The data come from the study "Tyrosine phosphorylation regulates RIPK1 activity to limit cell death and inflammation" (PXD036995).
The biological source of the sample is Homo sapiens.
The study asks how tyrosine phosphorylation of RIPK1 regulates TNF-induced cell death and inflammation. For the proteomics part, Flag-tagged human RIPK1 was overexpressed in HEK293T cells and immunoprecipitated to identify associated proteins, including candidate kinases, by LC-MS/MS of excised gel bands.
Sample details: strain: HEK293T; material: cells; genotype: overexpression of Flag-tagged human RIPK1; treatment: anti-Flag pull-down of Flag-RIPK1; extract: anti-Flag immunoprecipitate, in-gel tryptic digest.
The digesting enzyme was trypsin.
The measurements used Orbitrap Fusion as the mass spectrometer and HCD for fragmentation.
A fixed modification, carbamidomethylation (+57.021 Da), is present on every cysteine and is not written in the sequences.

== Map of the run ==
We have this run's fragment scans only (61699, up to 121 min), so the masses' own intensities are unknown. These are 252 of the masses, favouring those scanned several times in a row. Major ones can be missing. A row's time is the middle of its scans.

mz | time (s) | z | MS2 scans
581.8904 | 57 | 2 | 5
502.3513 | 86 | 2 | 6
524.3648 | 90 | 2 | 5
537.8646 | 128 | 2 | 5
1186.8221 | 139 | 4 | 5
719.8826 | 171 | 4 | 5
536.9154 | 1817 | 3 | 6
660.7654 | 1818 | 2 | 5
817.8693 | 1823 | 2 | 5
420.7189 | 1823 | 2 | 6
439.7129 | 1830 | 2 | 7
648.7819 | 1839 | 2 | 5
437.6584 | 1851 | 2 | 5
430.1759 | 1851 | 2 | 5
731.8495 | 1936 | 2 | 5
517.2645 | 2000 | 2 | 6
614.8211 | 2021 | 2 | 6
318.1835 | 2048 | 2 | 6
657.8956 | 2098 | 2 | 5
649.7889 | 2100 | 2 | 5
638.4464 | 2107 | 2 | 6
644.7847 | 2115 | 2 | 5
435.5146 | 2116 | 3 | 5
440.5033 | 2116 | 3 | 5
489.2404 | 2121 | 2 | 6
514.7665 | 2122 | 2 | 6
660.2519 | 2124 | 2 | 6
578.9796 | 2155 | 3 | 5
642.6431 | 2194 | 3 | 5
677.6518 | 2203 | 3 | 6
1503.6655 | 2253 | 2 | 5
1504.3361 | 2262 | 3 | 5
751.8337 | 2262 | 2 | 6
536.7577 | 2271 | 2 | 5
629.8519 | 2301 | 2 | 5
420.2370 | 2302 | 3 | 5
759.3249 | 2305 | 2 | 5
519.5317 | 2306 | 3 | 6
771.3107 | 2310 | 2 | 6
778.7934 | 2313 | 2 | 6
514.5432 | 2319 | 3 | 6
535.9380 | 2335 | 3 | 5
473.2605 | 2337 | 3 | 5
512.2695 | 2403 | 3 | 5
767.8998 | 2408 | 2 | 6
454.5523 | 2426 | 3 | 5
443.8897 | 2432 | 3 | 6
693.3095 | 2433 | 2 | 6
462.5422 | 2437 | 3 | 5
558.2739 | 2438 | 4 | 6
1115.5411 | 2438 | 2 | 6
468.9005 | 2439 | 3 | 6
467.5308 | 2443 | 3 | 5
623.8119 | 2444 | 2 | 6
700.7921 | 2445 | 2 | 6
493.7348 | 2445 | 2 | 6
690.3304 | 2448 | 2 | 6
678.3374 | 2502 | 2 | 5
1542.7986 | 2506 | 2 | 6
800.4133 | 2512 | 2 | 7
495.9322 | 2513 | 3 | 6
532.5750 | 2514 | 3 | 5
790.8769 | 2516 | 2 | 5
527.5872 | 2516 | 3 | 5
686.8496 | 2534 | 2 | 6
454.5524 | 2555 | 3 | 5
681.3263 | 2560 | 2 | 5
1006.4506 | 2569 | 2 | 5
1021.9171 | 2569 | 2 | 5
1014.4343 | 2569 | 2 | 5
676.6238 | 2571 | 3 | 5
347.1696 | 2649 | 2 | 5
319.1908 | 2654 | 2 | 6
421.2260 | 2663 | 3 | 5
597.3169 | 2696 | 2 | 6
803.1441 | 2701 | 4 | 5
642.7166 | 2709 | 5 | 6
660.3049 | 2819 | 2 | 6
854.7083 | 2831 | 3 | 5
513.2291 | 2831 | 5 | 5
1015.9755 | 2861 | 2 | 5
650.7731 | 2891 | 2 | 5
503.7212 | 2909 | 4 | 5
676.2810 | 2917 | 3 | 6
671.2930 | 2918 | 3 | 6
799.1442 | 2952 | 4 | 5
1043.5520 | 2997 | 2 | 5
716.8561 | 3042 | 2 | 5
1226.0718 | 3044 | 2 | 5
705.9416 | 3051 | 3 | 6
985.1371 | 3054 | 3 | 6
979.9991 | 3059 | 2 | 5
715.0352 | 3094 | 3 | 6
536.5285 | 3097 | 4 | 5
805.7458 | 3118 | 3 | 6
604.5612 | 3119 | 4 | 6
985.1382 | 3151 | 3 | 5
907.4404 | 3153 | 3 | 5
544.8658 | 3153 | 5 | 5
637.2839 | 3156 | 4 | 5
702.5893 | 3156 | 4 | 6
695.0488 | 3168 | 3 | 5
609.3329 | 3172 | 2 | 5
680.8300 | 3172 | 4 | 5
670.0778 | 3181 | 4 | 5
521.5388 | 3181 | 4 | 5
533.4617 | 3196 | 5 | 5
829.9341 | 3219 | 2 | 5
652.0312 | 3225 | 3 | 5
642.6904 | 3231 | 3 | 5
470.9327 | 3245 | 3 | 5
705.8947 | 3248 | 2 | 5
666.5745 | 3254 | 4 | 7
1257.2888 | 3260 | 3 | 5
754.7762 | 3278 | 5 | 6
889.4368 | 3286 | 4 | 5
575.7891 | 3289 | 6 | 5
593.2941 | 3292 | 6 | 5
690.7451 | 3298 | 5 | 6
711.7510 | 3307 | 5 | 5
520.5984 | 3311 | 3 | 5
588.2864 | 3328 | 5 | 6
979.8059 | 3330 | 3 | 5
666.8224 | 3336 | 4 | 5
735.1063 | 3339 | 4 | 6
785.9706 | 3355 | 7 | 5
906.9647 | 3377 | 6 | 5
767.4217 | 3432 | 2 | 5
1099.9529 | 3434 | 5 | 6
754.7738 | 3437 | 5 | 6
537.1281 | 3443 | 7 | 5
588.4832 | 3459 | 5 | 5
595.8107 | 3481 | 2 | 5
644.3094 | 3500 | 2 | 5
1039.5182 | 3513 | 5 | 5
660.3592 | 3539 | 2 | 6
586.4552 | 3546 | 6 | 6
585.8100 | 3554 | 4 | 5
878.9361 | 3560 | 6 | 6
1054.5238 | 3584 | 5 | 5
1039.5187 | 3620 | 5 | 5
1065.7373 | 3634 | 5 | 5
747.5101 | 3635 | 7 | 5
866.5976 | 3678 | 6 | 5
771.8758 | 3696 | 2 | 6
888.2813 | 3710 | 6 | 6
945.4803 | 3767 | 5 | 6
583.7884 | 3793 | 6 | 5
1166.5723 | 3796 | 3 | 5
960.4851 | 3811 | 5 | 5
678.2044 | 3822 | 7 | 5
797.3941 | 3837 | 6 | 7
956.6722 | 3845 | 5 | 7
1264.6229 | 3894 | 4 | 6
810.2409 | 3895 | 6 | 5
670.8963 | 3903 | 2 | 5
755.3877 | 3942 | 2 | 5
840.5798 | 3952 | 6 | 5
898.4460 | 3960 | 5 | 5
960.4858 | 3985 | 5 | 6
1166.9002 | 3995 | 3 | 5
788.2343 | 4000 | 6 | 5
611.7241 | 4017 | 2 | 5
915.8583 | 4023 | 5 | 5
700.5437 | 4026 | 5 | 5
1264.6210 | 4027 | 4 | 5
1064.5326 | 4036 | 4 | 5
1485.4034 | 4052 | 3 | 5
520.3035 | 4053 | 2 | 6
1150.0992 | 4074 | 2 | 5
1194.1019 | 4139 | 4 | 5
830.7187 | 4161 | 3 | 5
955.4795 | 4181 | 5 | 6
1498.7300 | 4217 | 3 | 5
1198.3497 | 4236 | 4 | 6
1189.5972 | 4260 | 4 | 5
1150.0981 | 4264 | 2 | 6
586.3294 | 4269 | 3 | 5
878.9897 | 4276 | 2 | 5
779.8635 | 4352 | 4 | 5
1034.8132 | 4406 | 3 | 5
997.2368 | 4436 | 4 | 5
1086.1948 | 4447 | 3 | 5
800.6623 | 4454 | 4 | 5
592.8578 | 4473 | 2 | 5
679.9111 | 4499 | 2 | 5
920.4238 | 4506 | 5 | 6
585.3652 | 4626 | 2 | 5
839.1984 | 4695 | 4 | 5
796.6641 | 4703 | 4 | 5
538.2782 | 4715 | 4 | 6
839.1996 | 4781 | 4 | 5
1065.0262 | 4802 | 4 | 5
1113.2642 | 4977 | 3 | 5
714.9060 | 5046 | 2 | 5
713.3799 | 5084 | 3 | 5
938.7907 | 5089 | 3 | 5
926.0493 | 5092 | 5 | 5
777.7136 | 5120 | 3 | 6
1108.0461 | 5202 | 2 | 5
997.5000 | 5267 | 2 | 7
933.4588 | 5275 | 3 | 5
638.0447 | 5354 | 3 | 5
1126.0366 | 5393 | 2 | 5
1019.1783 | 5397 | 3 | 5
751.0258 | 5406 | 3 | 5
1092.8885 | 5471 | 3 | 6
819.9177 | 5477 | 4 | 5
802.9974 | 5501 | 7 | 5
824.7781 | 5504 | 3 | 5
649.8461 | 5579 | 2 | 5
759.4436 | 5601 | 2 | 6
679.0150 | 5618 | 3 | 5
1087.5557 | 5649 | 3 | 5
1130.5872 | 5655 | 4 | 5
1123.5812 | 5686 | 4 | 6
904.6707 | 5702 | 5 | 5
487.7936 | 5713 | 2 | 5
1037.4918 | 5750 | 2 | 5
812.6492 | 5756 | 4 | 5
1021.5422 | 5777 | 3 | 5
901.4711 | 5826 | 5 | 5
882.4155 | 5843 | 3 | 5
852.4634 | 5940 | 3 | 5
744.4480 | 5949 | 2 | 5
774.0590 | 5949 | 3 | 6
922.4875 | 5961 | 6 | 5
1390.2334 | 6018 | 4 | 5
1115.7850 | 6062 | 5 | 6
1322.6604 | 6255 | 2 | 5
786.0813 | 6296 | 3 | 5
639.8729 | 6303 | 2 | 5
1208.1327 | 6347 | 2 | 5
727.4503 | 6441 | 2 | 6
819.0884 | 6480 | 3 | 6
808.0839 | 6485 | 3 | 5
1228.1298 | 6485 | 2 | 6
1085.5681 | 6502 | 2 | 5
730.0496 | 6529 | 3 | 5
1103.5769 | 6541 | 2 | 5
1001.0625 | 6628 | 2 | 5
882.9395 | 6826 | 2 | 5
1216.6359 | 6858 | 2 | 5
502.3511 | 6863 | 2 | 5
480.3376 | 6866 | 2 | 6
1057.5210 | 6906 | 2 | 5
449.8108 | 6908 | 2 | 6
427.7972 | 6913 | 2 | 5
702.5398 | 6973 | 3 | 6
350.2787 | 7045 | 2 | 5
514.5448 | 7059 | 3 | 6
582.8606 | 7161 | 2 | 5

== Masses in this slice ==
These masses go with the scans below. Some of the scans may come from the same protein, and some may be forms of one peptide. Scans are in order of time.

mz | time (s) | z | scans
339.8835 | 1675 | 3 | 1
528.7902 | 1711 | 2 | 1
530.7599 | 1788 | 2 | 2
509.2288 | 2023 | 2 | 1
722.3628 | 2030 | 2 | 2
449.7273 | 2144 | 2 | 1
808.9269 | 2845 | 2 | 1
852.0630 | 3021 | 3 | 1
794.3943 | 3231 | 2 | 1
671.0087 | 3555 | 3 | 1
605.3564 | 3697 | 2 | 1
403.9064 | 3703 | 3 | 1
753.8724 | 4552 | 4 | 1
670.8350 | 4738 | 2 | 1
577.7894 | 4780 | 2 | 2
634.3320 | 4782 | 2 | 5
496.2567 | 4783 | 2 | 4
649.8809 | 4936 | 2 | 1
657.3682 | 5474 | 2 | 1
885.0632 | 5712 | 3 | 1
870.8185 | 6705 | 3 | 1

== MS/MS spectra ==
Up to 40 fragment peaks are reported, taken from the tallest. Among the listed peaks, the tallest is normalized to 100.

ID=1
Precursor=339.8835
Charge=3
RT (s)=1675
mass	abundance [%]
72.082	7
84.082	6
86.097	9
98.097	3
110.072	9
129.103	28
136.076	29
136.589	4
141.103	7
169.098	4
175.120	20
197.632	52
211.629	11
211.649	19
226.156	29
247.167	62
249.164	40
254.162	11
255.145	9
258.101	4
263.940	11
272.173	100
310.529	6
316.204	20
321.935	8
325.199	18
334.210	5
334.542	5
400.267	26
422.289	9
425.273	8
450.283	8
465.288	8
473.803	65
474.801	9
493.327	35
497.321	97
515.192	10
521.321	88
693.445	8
Annotation: 175.120 (y1), 272.173 (y2), 136.589 (y2^2+), 400.267 (y3), 497.321 (y4), 249.164 (y4^2+), 693.445 (y6), 425.273 (y7^2+), 473.803 (y8^2+), 316.204 (y8^3+), 169.098 (b2), 325.199 (b3), 211.629 (b4^2+), 521.321 (b5), 254.162 (y2-H2O), 255.145 (y2-NH3), 465.288 (y8-NH3^2+), 141.103 (a2), 493.327 (a5), 334.210 (prec-NH3^3+), 226.156 (internal-PK), 450.283 (internal-PRPV), 72.082 (V immonium), 84.082 (K-NH3 immonium), 334.542 (prec-NH3^3+ 13C)
Top candidate: APRPVPKPR
Estimated confidence: 99%
From: Multivesicular body subunit 12A (MVB12A, Q96EY5)

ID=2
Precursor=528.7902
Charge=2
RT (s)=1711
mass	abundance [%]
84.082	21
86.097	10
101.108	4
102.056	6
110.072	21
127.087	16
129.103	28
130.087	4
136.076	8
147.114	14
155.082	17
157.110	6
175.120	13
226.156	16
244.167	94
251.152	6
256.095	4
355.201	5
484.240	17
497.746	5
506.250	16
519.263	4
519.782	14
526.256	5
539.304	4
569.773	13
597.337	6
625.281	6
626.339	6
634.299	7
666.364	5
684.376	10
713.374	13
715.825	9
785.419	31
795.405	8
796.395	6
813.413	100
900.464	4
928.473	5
Annotation: 147.114 (y1), 244.167 (y2), 900.464 (y8), 597.337 (b5), 684.376 (b6), 813.413 (b7), 129.103 (y1-H2O), 130.087 (y1-NH3), 226.156 (y2-H2O), 355.201 (y3-H2O), 666.364 (b6-H2O), 795.405 (b7-H2O), 796.395 (b7-NH3), 785.419 (a7), 519.782 (prec-H2O^2+), 84.082 (K-NH3 immonium), 86.097 (L/I immonium), 101.108 (K immonium), 102.056 (E immonium)
Top candidate: RPETISEPK
Estimated confidence: 99%
From: Tyrosyl-DNA phosphodiesterase 2 (TDP2, O95551)

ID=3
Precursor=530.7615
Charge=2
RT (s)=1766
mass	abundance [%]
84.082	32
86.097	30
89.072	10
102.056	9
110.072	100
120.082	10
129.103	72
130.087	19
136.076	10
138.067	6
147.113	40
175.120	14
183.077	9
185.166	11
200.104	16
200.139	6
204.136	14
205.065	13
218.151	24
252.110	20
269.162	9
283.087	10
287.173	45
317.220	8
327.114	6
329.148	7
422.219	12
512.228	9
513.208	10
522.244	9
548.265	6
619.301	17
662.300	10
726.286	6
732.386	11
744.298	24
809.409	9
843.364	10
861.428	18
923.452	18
Annotation: 147.113 (y1), 218.151 (y2), 317.220 (y3), 809.409 (y7), 923.452 (y8), 252.110 (b2), 744.298 (b6), 843.364 (b7), 129.103 (y1-H2O), 130.087 (y1-NH3), 200.139 (y2-H2O), 726.286 (b6-H2O), 522.244 (prec-NH3^2+), 84.082 (K-NH3 immonium), 102.056 (E immonium), 110.072 (H immonium), 120.082 (F immonium)
Top candidate: HNEFSEVAK
Estimated confidence: 99%
From: F-box only protein 5 (FBXO5, Q9UKT4)

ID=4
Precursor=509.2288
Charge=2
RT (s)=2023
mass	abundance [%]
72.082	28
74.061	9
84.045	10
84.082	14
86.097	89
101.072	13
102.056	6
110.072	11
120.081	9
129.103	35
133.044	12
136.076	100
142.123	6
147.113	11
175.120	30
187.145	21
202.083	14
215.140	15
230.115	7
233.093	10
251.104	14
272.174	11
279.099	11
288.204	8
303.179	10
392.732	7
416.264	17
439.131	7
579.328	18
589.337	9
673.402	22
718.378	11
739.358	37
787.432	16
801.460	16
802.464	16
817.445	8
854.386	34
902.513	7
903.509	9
Annotation: 175.120 (y1), 303.179 (y2), 416.264 (y3), 579.328 (y4), 739.358 (y5), 854.386 (y6), 279.099 (b2), 439.131 (b3), 251.104 (a2), 84.045 (Q-NH3 immonium), 86.097 (L/I immonium), 101.072 (Q immonium), 133.044 (C(cam) immonium), 136.076 (Y immonium)
Top candidate: YDCYLQR
Estimated confidence: 99%
From: F-box only protein 5 (FBXO5, Q9UKT4)

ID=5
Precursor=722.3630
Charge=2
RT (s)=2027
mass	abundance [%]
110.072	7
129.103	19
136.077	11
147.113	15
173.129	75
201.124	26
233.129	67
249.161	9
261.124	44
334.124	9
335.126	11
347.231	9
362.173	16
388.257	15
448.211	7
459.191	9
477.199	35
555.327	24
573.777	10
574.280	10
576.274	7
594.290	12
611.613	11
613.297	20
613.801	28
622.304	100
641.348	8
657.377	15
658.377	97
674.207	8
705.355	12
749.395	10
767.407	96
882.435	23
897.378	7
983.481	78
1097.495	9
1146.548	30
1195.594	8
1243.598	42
Annotation: 147.113 (y1), 347.231 (y3), 555.327 (y5), 767.407 (y7), 882.435 (y8), 983.481 (y9), 1146.548 (y10), 573.777 (y10^2+), 1243.598 (y11), 622.304 (y11^2+), 201.124 (b2), 1097.495 (b10), 129.103 (y1-H2O), 749.395 (y7-H2O), 613.297 (y11-H2O^2+), 173.129 (a2), 233.129 (internal-PY-CO), 261.124 (internal-PY), 362.173 (internal-PYT), 477.199 (internal-PYTD), 110.072 (H immonium), 136.077 (Y immonium), 574.280 (y10^2+ 13C), 613.801 (y11-H2O^2+ 13C)
Top candidate: TVPYTDPDHASLK
Estimated confidence: 99%
From: Presequence protease, mitochondrial (PITRM1, Q5JRX3)

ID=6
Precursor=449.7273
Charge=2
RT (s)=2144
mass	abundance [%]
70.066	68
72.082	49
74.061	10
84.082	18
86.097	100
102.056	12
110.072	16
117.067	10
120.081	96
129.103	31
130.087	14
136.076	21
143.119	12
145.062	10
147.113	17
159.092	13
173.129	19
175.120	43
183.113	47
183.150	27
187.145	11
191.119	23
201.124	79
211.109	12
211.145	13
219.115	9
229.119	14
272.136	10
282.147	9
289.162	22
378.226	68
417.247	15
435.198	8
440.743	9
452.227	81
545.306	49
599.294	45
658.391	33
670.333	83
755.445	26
Annotation: 175.120 (y1), 289.162 (y2), 452.227 (y3), 599.294 (y4), 670.333 (y5), 229.119 (b2), 272.136 (y2-NH3), 435.198 (y3-NH3), 211.109 (b2-H2O), 282.147 (b3-H2O), 102.056 (a1), 201.124 (a2), 191.119 (internal-AF-CO), 219.115 (internal-AF), 72.082 (V immonium), 120.081 (F immonium), 136.076 (Y immonium)
Top candidate: EVAFYNR
Estimated confidence: 99%
From: Cytoplasmic tRNA 2-thiolation protein 2 (CTU2, Q2VPK5)

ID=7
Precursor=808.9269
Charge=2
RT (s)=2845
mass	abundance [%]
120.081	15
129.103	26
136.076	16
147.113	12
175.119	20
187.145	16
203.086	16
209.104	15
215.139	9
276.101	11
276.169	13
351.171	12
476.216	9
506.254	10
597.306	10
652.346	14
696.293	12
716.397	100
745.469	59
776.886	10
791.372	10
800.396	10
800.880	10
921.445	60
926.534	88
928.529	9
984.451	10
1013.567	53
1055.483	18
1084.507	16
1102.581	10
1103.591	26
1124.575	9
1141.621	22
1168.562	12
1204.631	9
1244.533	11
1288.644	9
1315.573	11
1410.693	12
Annotation: 175.119 (y1), 276.169 (y2), 506.254 (y4), 716.397 (y6), 926.534 (y8), 1013.567 (y9), 1141.621 (y10), 1288.644 (y11), 476.216 (b4), 800.396 (prec-NH3^2+), 187.145 (internal-LT-CO), 215.139 (internal-LT), 276.101 (internal-QM[Oxidation])
Top candidate: LSQM[Oxidation]QSPIPLTETR
Estimated confidence: 99%
From: Cytoplasmic tRNA 2-thiolation protein 2 (CTU2, Q2VPK5)

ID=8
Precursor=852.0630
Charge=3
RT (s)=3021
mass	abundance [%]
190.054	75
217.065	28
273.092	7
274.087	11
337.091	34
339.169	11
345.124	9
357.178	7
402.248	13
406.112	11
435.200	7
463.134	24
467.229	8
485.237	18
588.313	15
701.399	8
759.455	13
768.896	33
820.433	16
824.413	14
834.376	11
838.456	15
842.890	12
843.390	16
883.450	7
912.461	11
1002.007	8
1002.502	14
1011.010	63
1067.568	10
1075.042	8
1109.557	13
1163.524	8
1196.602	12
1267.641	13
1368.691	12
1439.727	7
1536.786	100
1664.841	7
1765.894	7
Annotation: -
Top candidate: unassigned

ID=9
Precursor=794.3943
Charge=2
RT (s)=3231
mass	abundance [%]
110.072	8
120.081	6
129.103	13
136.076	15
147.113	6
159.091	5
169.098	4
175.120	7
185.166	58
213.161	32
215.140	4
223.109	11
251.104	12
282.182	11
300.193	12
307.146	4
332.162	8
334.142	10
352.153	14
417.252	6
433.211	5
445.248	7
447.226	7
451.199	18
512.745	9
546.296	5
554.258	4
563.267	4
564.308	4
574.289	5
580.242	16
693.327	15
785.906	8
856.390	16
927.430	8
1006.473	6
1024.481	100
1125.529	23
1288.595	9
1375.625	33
Annotation: 147.113 (y1), 307.146 (y2), 451.199 (y4), 580.242 (y5), 693.327 (y6), 856.390 (y7), 927.430 (y8), 1024.481 (y9), 512.745 (y9^2+), 1125.529 (y10), 563.267 (y10^2+), 1288.595 (y11), 1375.625 (y12), 213.161 (b2), 300.193 (b3), 564.308 (b5), 129.103 (y1-H2O), 1006.473 (y9-H2O), 554.258 (y10-H2O^2+), 282.182 (b3-H2O), 445.248 (b4-H2O), 546.296 (b5-H2O), 185.166 (a2), 169.098 (internal-PA), 223.109 (internal-SY-CO), 251.104 (internal-SY), 332.162 (internal-PAY), 334.142 (internal-SYT-H2O), 352.153 (internal-SYT), 433.211 (internal-YTPA), 574.289 (internal-PAYLE), 136.076 (Y immonium)
Top candidate: LVSYTPAYLEGSCK
Estimated confidence: 99%
From: F-box only protein 5 (FBXO5, Q9UKT4)

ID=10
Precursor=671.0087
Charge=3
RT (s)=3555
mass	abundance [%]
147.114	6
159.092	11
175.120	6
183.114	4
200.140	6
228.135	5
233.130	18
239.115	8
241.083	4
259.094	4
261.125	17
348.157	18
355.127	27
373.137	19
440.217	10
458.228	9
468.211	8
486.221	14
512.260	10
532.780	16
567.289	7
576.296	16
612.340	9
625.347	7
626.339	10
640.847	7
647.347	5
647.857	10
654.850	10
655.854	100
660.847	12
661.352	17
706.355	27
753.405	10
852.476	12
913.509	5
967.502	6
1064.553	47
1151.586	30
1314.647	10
Annotation: 175.120 (y1), 1314.647 (y14)
Top candidate: AAAAAGLGGGGAGPGPEAGDFLAR
Estimated confidence: 40%
From: 40-kDa huntingtin-associated protein (F8A1, P23610), if the peptide is right

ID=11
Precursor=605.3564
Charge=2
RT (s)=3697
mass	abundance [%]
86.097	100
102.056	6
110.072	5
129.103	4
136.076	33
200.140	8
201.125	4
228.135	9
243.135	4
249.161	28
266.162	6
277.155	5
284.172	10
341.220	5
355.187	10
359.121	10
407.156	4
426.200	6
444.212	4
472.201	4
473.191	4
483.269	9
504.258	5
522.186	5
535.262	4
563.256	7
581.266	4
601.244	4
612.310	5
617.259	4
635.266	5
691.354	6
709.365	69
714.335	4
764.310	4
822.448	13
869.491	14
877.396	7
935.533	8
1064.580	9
Annotation: 869.491 (y7), 228.135 (b2), 341.220 (b3), 129.103 (y1-H2O), 483.269 (y8-NH3^2+), 200.140 (a2), 86.097 (L/I immonium), 102.056 (E immonium), 110.072 (H immonium)
Top candidate: NLLPVLHFEK
Estimated confidence: 60%
From: F-box only protein 5 (FBXO5, Q9UKT4), if the peptide is right
Likely also present: IYGADDIELLPEAQHK/3 at m/z 604.65, with 277.155 (b2), 284.172 (y2), 612.310 (y5), 635.266 (b6), 709.365 (y6), 822.448 (y7), 877.396 (b8), 935.533 (y8), 1064.580 (y9)

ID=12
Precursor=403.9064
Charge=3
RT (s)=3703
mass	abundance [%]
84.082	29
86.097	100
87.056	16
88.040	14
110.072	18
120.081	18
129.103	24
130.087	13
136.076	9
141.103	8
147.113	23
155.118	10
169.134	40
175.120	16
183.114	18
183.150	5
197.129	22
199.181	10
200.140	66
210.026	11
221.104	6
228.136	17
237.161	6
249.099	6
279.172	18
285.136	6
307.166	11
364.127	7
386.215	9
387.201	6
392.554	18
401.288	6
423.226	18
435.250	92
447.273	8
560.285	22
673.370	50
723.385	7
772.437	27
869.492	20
Annotation: 147.113 (y1), 423.226 (y3), 560.285 (y4), 673.370 (y5), 772.437 (y6), 869.492 (y7), 435.250 (y7^2+), 228.136 (b2), 129.103 (y1-H2O), 130.087 (y1-NH3), 87.056 (a1), 200.140 (a2), 169.134 (internal-PV-CO), 197.129 (internal-PV), 285.136 (internal-HF), 447.273 (internal-PVLH), 723.385 (internal-PVLHFE), 84.082 (K-NH3 immonium), 86.097 (L/I immonium), 110.072 (H immonium), 120.081 (F immonium)
Top candidate: NLLPVLHFEK
Estimated confidence: 99%
From: F-box only protein 5 (FBXO5, Q9UKT4)

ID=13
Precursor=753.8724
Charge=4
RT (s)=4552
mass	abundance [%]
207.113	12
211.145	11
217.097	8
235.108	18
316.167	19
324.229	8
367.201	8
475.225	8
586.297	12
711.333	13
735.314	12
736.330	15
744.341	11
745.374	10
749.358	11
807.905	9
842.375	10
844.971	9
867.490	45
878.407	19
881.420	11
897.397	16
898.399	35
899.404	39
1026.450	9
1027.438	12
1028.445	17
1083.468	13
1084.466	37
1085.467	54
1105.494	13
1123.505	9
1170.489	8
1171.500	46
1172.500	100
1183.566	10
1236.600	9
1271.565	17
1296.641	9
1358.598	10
Annotation: 867.490 (y7), 586.297 (b5), 749.358 (b6), 878.407 (b7), 475.225 (b8^2+), 1123.505 (b10), 1236.600 (b11), 1105.494 (b10-H2O)
Top candidate: RNDSIYEASSLYGISAM[Oxidation]DGVPFTLHPR
Estimated confidence: 90%
From: Multivesicular body subunit 12A (MVB12A, Q96EY5)
Likely also present: FSVSGEGEGDATYGK/2 at m/z 752.34, with 235.108 (b2), 367.201 (y3), 711.333 (y7), 897.397 (y9), 1026.450 (y10), 1083.468 (y11)

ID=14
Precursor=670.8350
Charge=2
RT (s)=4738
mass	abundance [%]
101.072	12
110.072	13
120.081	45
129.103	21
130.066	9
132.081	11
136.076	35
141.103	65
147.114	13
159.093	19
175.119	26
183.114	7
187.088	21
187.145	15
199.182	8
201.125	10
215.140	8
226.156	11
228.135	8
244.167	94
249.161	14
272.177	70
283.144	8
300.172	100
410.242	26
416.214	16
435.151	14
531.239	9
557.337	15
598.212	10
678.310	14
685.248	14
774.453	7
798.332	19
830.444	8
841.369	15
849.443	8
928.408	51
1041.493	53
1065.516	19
Annotation: 147.114 (y1), 244.167 (y2), 416.214 (y4), 531.239 (y5), 678.310 (y6), 841.369 (y7), 928.408 (y8), 1041.493 (y9), 300.172 (b2), 129.103 (y1-H2O), 226.156 (y2-H2O), 272.177 (a2), 183.114 (internal-IS-H2O), 201.125 (internal-IS), 435.151 (internal-FDGD), 120.081 (F immonium), 136.076 (Y immonium), 159.093 (W immonium)
Top candidate: LWISYFDGDPK
Estimated confidence: 99%
From: Alanine--tRNA ligase, mitochondrial (AARS2, Q5JTZ9)

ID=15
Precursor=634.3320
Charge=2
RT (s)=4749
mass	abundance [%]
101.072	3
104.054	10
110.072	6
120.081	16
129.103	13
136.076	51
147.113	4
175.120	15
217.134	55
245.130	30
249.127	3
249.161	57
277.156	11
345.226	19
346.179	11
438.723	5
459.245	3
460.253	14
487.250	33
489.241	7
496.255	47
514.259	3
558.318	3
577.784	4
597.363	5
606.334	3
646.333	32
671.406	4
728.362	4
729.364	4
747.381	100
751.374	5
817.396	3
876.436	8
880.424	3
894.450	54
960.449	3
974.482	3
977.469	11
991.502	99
Annotation: 175.120 (y1), 345.226 (y3), 460.253 (y4), 646.333 (y5), 747.381 (y6), 894.450 (y7), 991.502 (y8), 496.255 (y8^2+), 577.784 (y9^2+), 277.156 (b2), 729.364 (y6-H2O), 876.436 (y7-H2O), 438.723 (y7-H2O^2+), 974.482 (y8-NH3), 487.250 (y8-H2O^2+), 249.161 (a2), 217.134 (internal-PF-CO), 245.130 (internal-PF), 346.179 (internal-PFT), 120.081 (F immonium), 136.076 (Y immonium)
Top candidate: LYPFTWDAVR
Estimated confidence: 99%
From: Maltose/maltodextrin-binding periplasmic protein (malE, P0AEX9, Escherichia coli)

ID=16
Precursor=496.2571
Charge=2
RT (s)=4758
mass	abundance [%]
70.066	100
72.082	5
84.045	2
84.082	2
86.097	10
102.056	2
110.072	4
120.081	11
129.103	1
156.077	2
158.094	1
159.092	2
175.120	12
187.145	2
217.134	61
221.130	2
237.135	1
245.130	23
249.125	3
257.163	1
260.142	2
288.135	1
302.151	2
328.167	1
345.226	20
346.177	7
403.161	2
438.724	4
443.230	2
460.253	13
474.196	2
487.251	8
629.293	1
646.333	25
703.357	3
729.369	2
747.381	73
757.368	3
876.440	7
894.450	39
Against scan 15, this peptide measures about 276.15 Da lighter. Shared peaks include that scan's y1, y3, y4, y5, y6 and y7.
Annotation: 175.120 (y1), 345.226 (y3), 460.253 (y4), 646.333 (y5), 747.381 (y6), 894.450 (y7), 245.130 (b2), 346.177 (b3), 158.094 (y1-NH3), 257.163 (y2-NH3), 443.230 (y4-NH3), 729.369 (y6-H2O), 876.440 (y7-H2O), 438.724 (y7-H2O^2+), 328.167 (b3-H2O), 217.134 (a2), 487.251 (prec-H2O^2+), 221.130 (internal-FT-CO), 249.125 (internal-FT), 260.142 (internal-TW-CO), 288.135 (internal-TW), 403.161 (internal-TWD), 70.066 (P immonium), 72.082 (V immonium), 120.081 (F immonium), 159.092 (W immonium)
Top candidate: PFTWDAVR
Estimated confidence: 99%
From: Maltose/maltodextrin-binding periplasmic protein (malE, P0AEX9, Escherichia coli)

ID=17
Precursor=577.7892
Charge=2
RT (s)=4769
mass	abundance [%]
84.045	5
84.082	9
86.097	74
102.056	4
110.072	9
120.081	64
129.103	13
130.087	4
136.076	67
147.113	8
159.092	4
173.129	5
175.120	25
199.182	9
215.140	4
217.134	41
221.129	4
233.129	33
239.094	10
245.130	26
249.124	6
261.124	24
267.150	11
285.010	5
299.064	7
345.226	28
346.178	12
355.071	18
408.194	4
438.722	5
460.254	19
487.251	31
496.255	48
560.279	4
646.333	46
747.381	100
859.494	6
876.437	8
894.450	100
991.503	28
Compared with scan 15, this peptide measures about 113.09 Da lighter. The peaks in common include that scan's y1, y3, y4, y5, y6, y7, y8 and y8^2+.
Annotation: 175.120 (y1), 345.226 (y3), 460.254 (y4), 646.333 (y5), 747.381 (y6), 894.450 (y7), 991.503 (y8), 496.255 (y8^2+), 261.124 (b2), 408.194 (b3), 876.437 (y7-H2O), 438.722 (y7-H2O^2+), 487.251 (y8-H2O^2+), 233.129 (a2), 217.134 (internal-PF-CO), 221.129 (internal-FT-CO), 245.130 (internal-PF), 249.124 (internal-FT), 346.178 (internal-PFT), 120.081 (F immonium), 136.076 (Y immonium), 159.092 (W immonium)
Top candidate: YPFTWDAVR
Estimated confidence: 99%
From: Maltose/maltodextrin-binding periplasmic protein (malE, P0AEX9, Escherichia coli)

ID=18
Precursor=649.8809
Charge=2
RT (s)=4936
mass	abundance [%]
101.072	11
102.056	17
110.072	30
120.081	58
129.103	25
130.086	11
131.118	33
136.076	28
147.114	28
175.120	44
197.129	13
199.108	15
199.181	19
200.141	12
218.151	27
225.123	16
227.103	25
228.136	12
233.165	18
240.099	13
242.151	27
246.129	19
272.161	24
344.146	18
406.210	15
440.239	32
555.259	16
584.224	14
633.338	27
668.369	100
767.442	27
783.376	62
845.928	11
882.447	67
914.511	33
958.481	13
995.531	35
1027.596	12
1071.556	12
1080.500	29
Annotation: 175.120 (y1), 668.369 (y6), 767.442 (y7), 914.511 (y8), 1027.596 (y9), 272.161 (b3), 120.081 (F immonium)
Top candidate: TGLLFVPPAIDR
Estimated confidence: 90%
From: Leucine-rich repeat and fibronectin type III domain-containing protein 1 (LRFN1, Q9P244)
Likely also present: LQQELDDLLVDLDHQR/3 at m/z 650.67, with 242.151 (b2), 440.239 (y3), 783.376 (y6), 882.447 (y7), 995.531 (y8)

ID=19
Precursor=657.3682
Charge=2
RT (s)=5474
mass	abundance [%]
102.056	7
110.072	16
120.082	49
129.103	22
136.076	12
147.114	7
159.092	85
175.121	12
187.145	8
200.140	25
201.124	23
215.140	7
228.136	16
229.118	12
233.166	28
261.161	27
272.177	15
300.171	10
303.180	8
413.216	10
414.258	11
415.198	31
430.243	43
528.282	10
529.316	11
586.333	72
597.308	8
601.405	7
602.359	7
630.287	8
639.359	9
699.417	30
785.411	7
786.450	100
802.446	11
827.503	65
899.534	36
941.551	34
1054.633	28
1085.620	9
Annotation: 175.121 (y1), 430.243 (y4), 529.316 (y5), 586.333 (y6), 699.417 (y7), 786.450 (y8), 899.534 (y9), 1085.620 (y10), 229.118 (b2), 415.198 (b3), 528.282 (b4), 785.411 (b7), 413.216 (y4-NH3), 597.308 (b5-H2O), 201.124 (a2), 272.177 (internal-IW-CO), 300.171 (internal-IW), 159.092 (W immonium)
Top candidate: DIWLSLGVPASR
Estimated confidence: 99%
From: Alanine--tRNA ligase, mitochondrial (AARS2, Q5JTZ9)
Likely also present: FLINPELIISR/2 at m/z 657.90, with 261.161 (b2), 601.405 (y5), 827.503 (y7), 941.551 (y8), 1054.633 (y9)

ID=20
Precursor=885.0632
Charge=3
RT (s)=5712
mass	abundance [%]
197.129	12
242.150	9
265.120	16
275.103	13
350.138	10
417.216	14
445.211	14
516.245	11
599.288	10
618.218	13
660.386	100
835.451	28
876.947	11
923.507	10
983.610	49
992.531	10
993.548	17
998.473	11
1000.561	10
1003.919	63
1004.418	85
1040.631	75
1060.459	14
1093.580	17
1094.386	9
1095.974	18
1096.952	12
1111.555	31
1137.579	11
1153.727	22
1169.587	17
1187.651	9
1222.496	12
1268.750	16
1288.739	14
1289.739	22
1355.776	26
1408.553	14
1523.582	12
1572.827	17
Annotation: 1094.386 (y7), 1222.496 (y8), 1408.553 (y10), 1523.582 (y11), 1003.919 (y15^2+), 1060.459 (y16^2+), 1095.974 (y17^2+), 350.138 (b3), 275.103 (b2-H2O), 445.211 (b4-H2O), 516.245 (b5-H2O), 265.120 (a2), 242.150 (internal-GIA), 599.288 (internal-PCLLD), 1004.418 (y15^2+ 13C)
Top candidate: EYGIALPCLLDADKYFCECCR
Estimated confidence: 90%
From: NEDD8 ultimate buster 1 (NUB1, Q9Y5A7)
Likely also present: TPGCSDLGPLIPQFLR/2 at m/z 885.97, with 618.218 (b6), 660.386 (y5), 983.610 (y8), 998.473 (b10), 1040.631 (y9), 1111.555 (b11), 1268.750 (y11), 1355.776 (y12), 1572.827 (y14)

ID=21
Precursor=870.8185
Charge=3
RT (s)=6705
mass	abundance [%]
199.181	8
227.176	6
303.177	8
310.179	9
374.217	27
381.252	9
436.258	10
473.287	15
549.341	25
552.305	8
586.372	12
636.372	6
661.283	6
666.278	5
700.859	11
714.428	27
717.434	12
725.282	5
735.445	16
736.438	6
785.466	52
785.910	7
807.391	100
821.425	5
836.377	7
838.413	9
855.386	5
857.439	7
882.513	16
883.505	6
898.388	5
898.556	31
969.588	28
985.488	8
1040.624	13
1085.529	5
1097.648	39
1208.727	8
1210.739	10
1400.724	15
Annotation: 303.177 (y2), 374.217 (y3), 473.287 (y4), 586.372 (y5), 714.428 (y6), 785.466 (y7), 898.556 (y8), 969.588 (y9), 1040.624 (y10), 1097.648 (y11), 1210.739 (y12), 436.258 (b5), 549.341 (b6), 636.372 (b7), 735.445 (b8), 882.513 (b9), 1400.724 (b14), 717.434 (b8-H2O), 199.181 (internal-LI-CO), 227.176 (internal-LI), 381.252 (internal-PGLI)
Top candidate: PAPGLISVFSSSQELGAALAQLVAQR
Estimated confidence: 99%
From: 6-phosphogluconolactonase (PGLS, O95336)

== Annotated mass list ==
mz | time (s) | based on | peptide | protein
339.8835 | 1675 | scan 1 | APRPVPKPR | MVB12A
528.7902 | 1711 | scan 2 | RPETISEPK | TDP2
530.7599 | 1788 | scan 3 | HNEFSEVAK | FBXO5
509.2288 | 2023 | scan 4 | YDCYLQR | FBXO5
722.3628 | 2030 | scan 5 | TVPYTDPDHASLK | PITRM1
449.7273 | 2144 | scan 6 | EVAFYNR | CTU2
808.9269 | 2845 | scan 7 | LSQM[Oxidation]QSPIPLTETR | CTU2
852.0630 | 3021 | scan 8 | not assigned | -
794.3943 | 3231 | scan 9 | LVSYTPAYLEGSCK | FBXO5
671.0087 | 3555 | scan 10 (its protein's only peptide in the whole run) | AAAAAGLGGGGAGPGPEAGDFLAR (only a guess) | F8A1, if the peptide is right (rests on one peptide)
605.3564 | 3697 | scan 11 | NLLPVLHFEK (uncertain) | FBXO5, if the peptide is right
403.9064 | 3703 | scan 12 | NLLPVLHFEK | FBXO5
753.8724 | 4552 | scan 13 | RNDSIYEASSLYGISAM[Oxidation]DGVPFTLHPR | MVB12A
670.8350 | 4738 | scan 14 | LWISYFDGDPK | AARS2
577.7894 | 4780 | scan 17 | YPFTWDAVR | malE
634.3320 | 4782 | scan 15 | LYPFTWDAVR | malE
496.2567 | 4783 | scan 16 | PFTWDAVR | malE
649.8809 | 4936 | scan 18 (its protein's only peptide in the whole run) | TGLLFVPPAIDR | LRFN1 (rests on one peptide)
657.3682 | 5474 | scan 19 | DIWLSLGVPASR | AARS2
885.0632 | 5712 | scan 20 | EYGIALPCLLDADKYFCECCR | NUB1
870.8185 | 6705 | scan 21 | PAPGLISVFSSSQELGAALAQLVAQR | PGLS

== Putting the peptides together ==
- Scans 1 and 13: 2 peptides of Multivesicular body subunit 12A (MVB12A, Q96EY5). These scans cover residues 152-160 and 199-225 of its 273 residues.
- Scans 3, 4, 9 and 12: 4 peptides of F-box only protein 5 (FBXO5, Q9UKT4). These scans cover residues 71-84, 190-199, 359-367 and 387-393 of its 447 residues. Scan 11 may belong here too.
- Scans 6 and 7: 2 peptides of Cytoplasmic tRNA 2-thiolation protein 2 (CTU2, Q2VPK5). These scans cover residues 314-320 and 414-427 of its 515 residues.
- Scans 14 and 19: 2 peptides of Alanine--tRNA ligase, mitochondrial (AARS2, Q5JTZ9). These scans cover residues 167-177 and 188-199 of its 985 residues.
- Scans 15, 16 and 17: 3 peptides of Maltose/maltodextrin-binding periplasmic protein (malE, P0AEX9, Escherichia coli). These scans cover residues 115-124 of its 396 residues.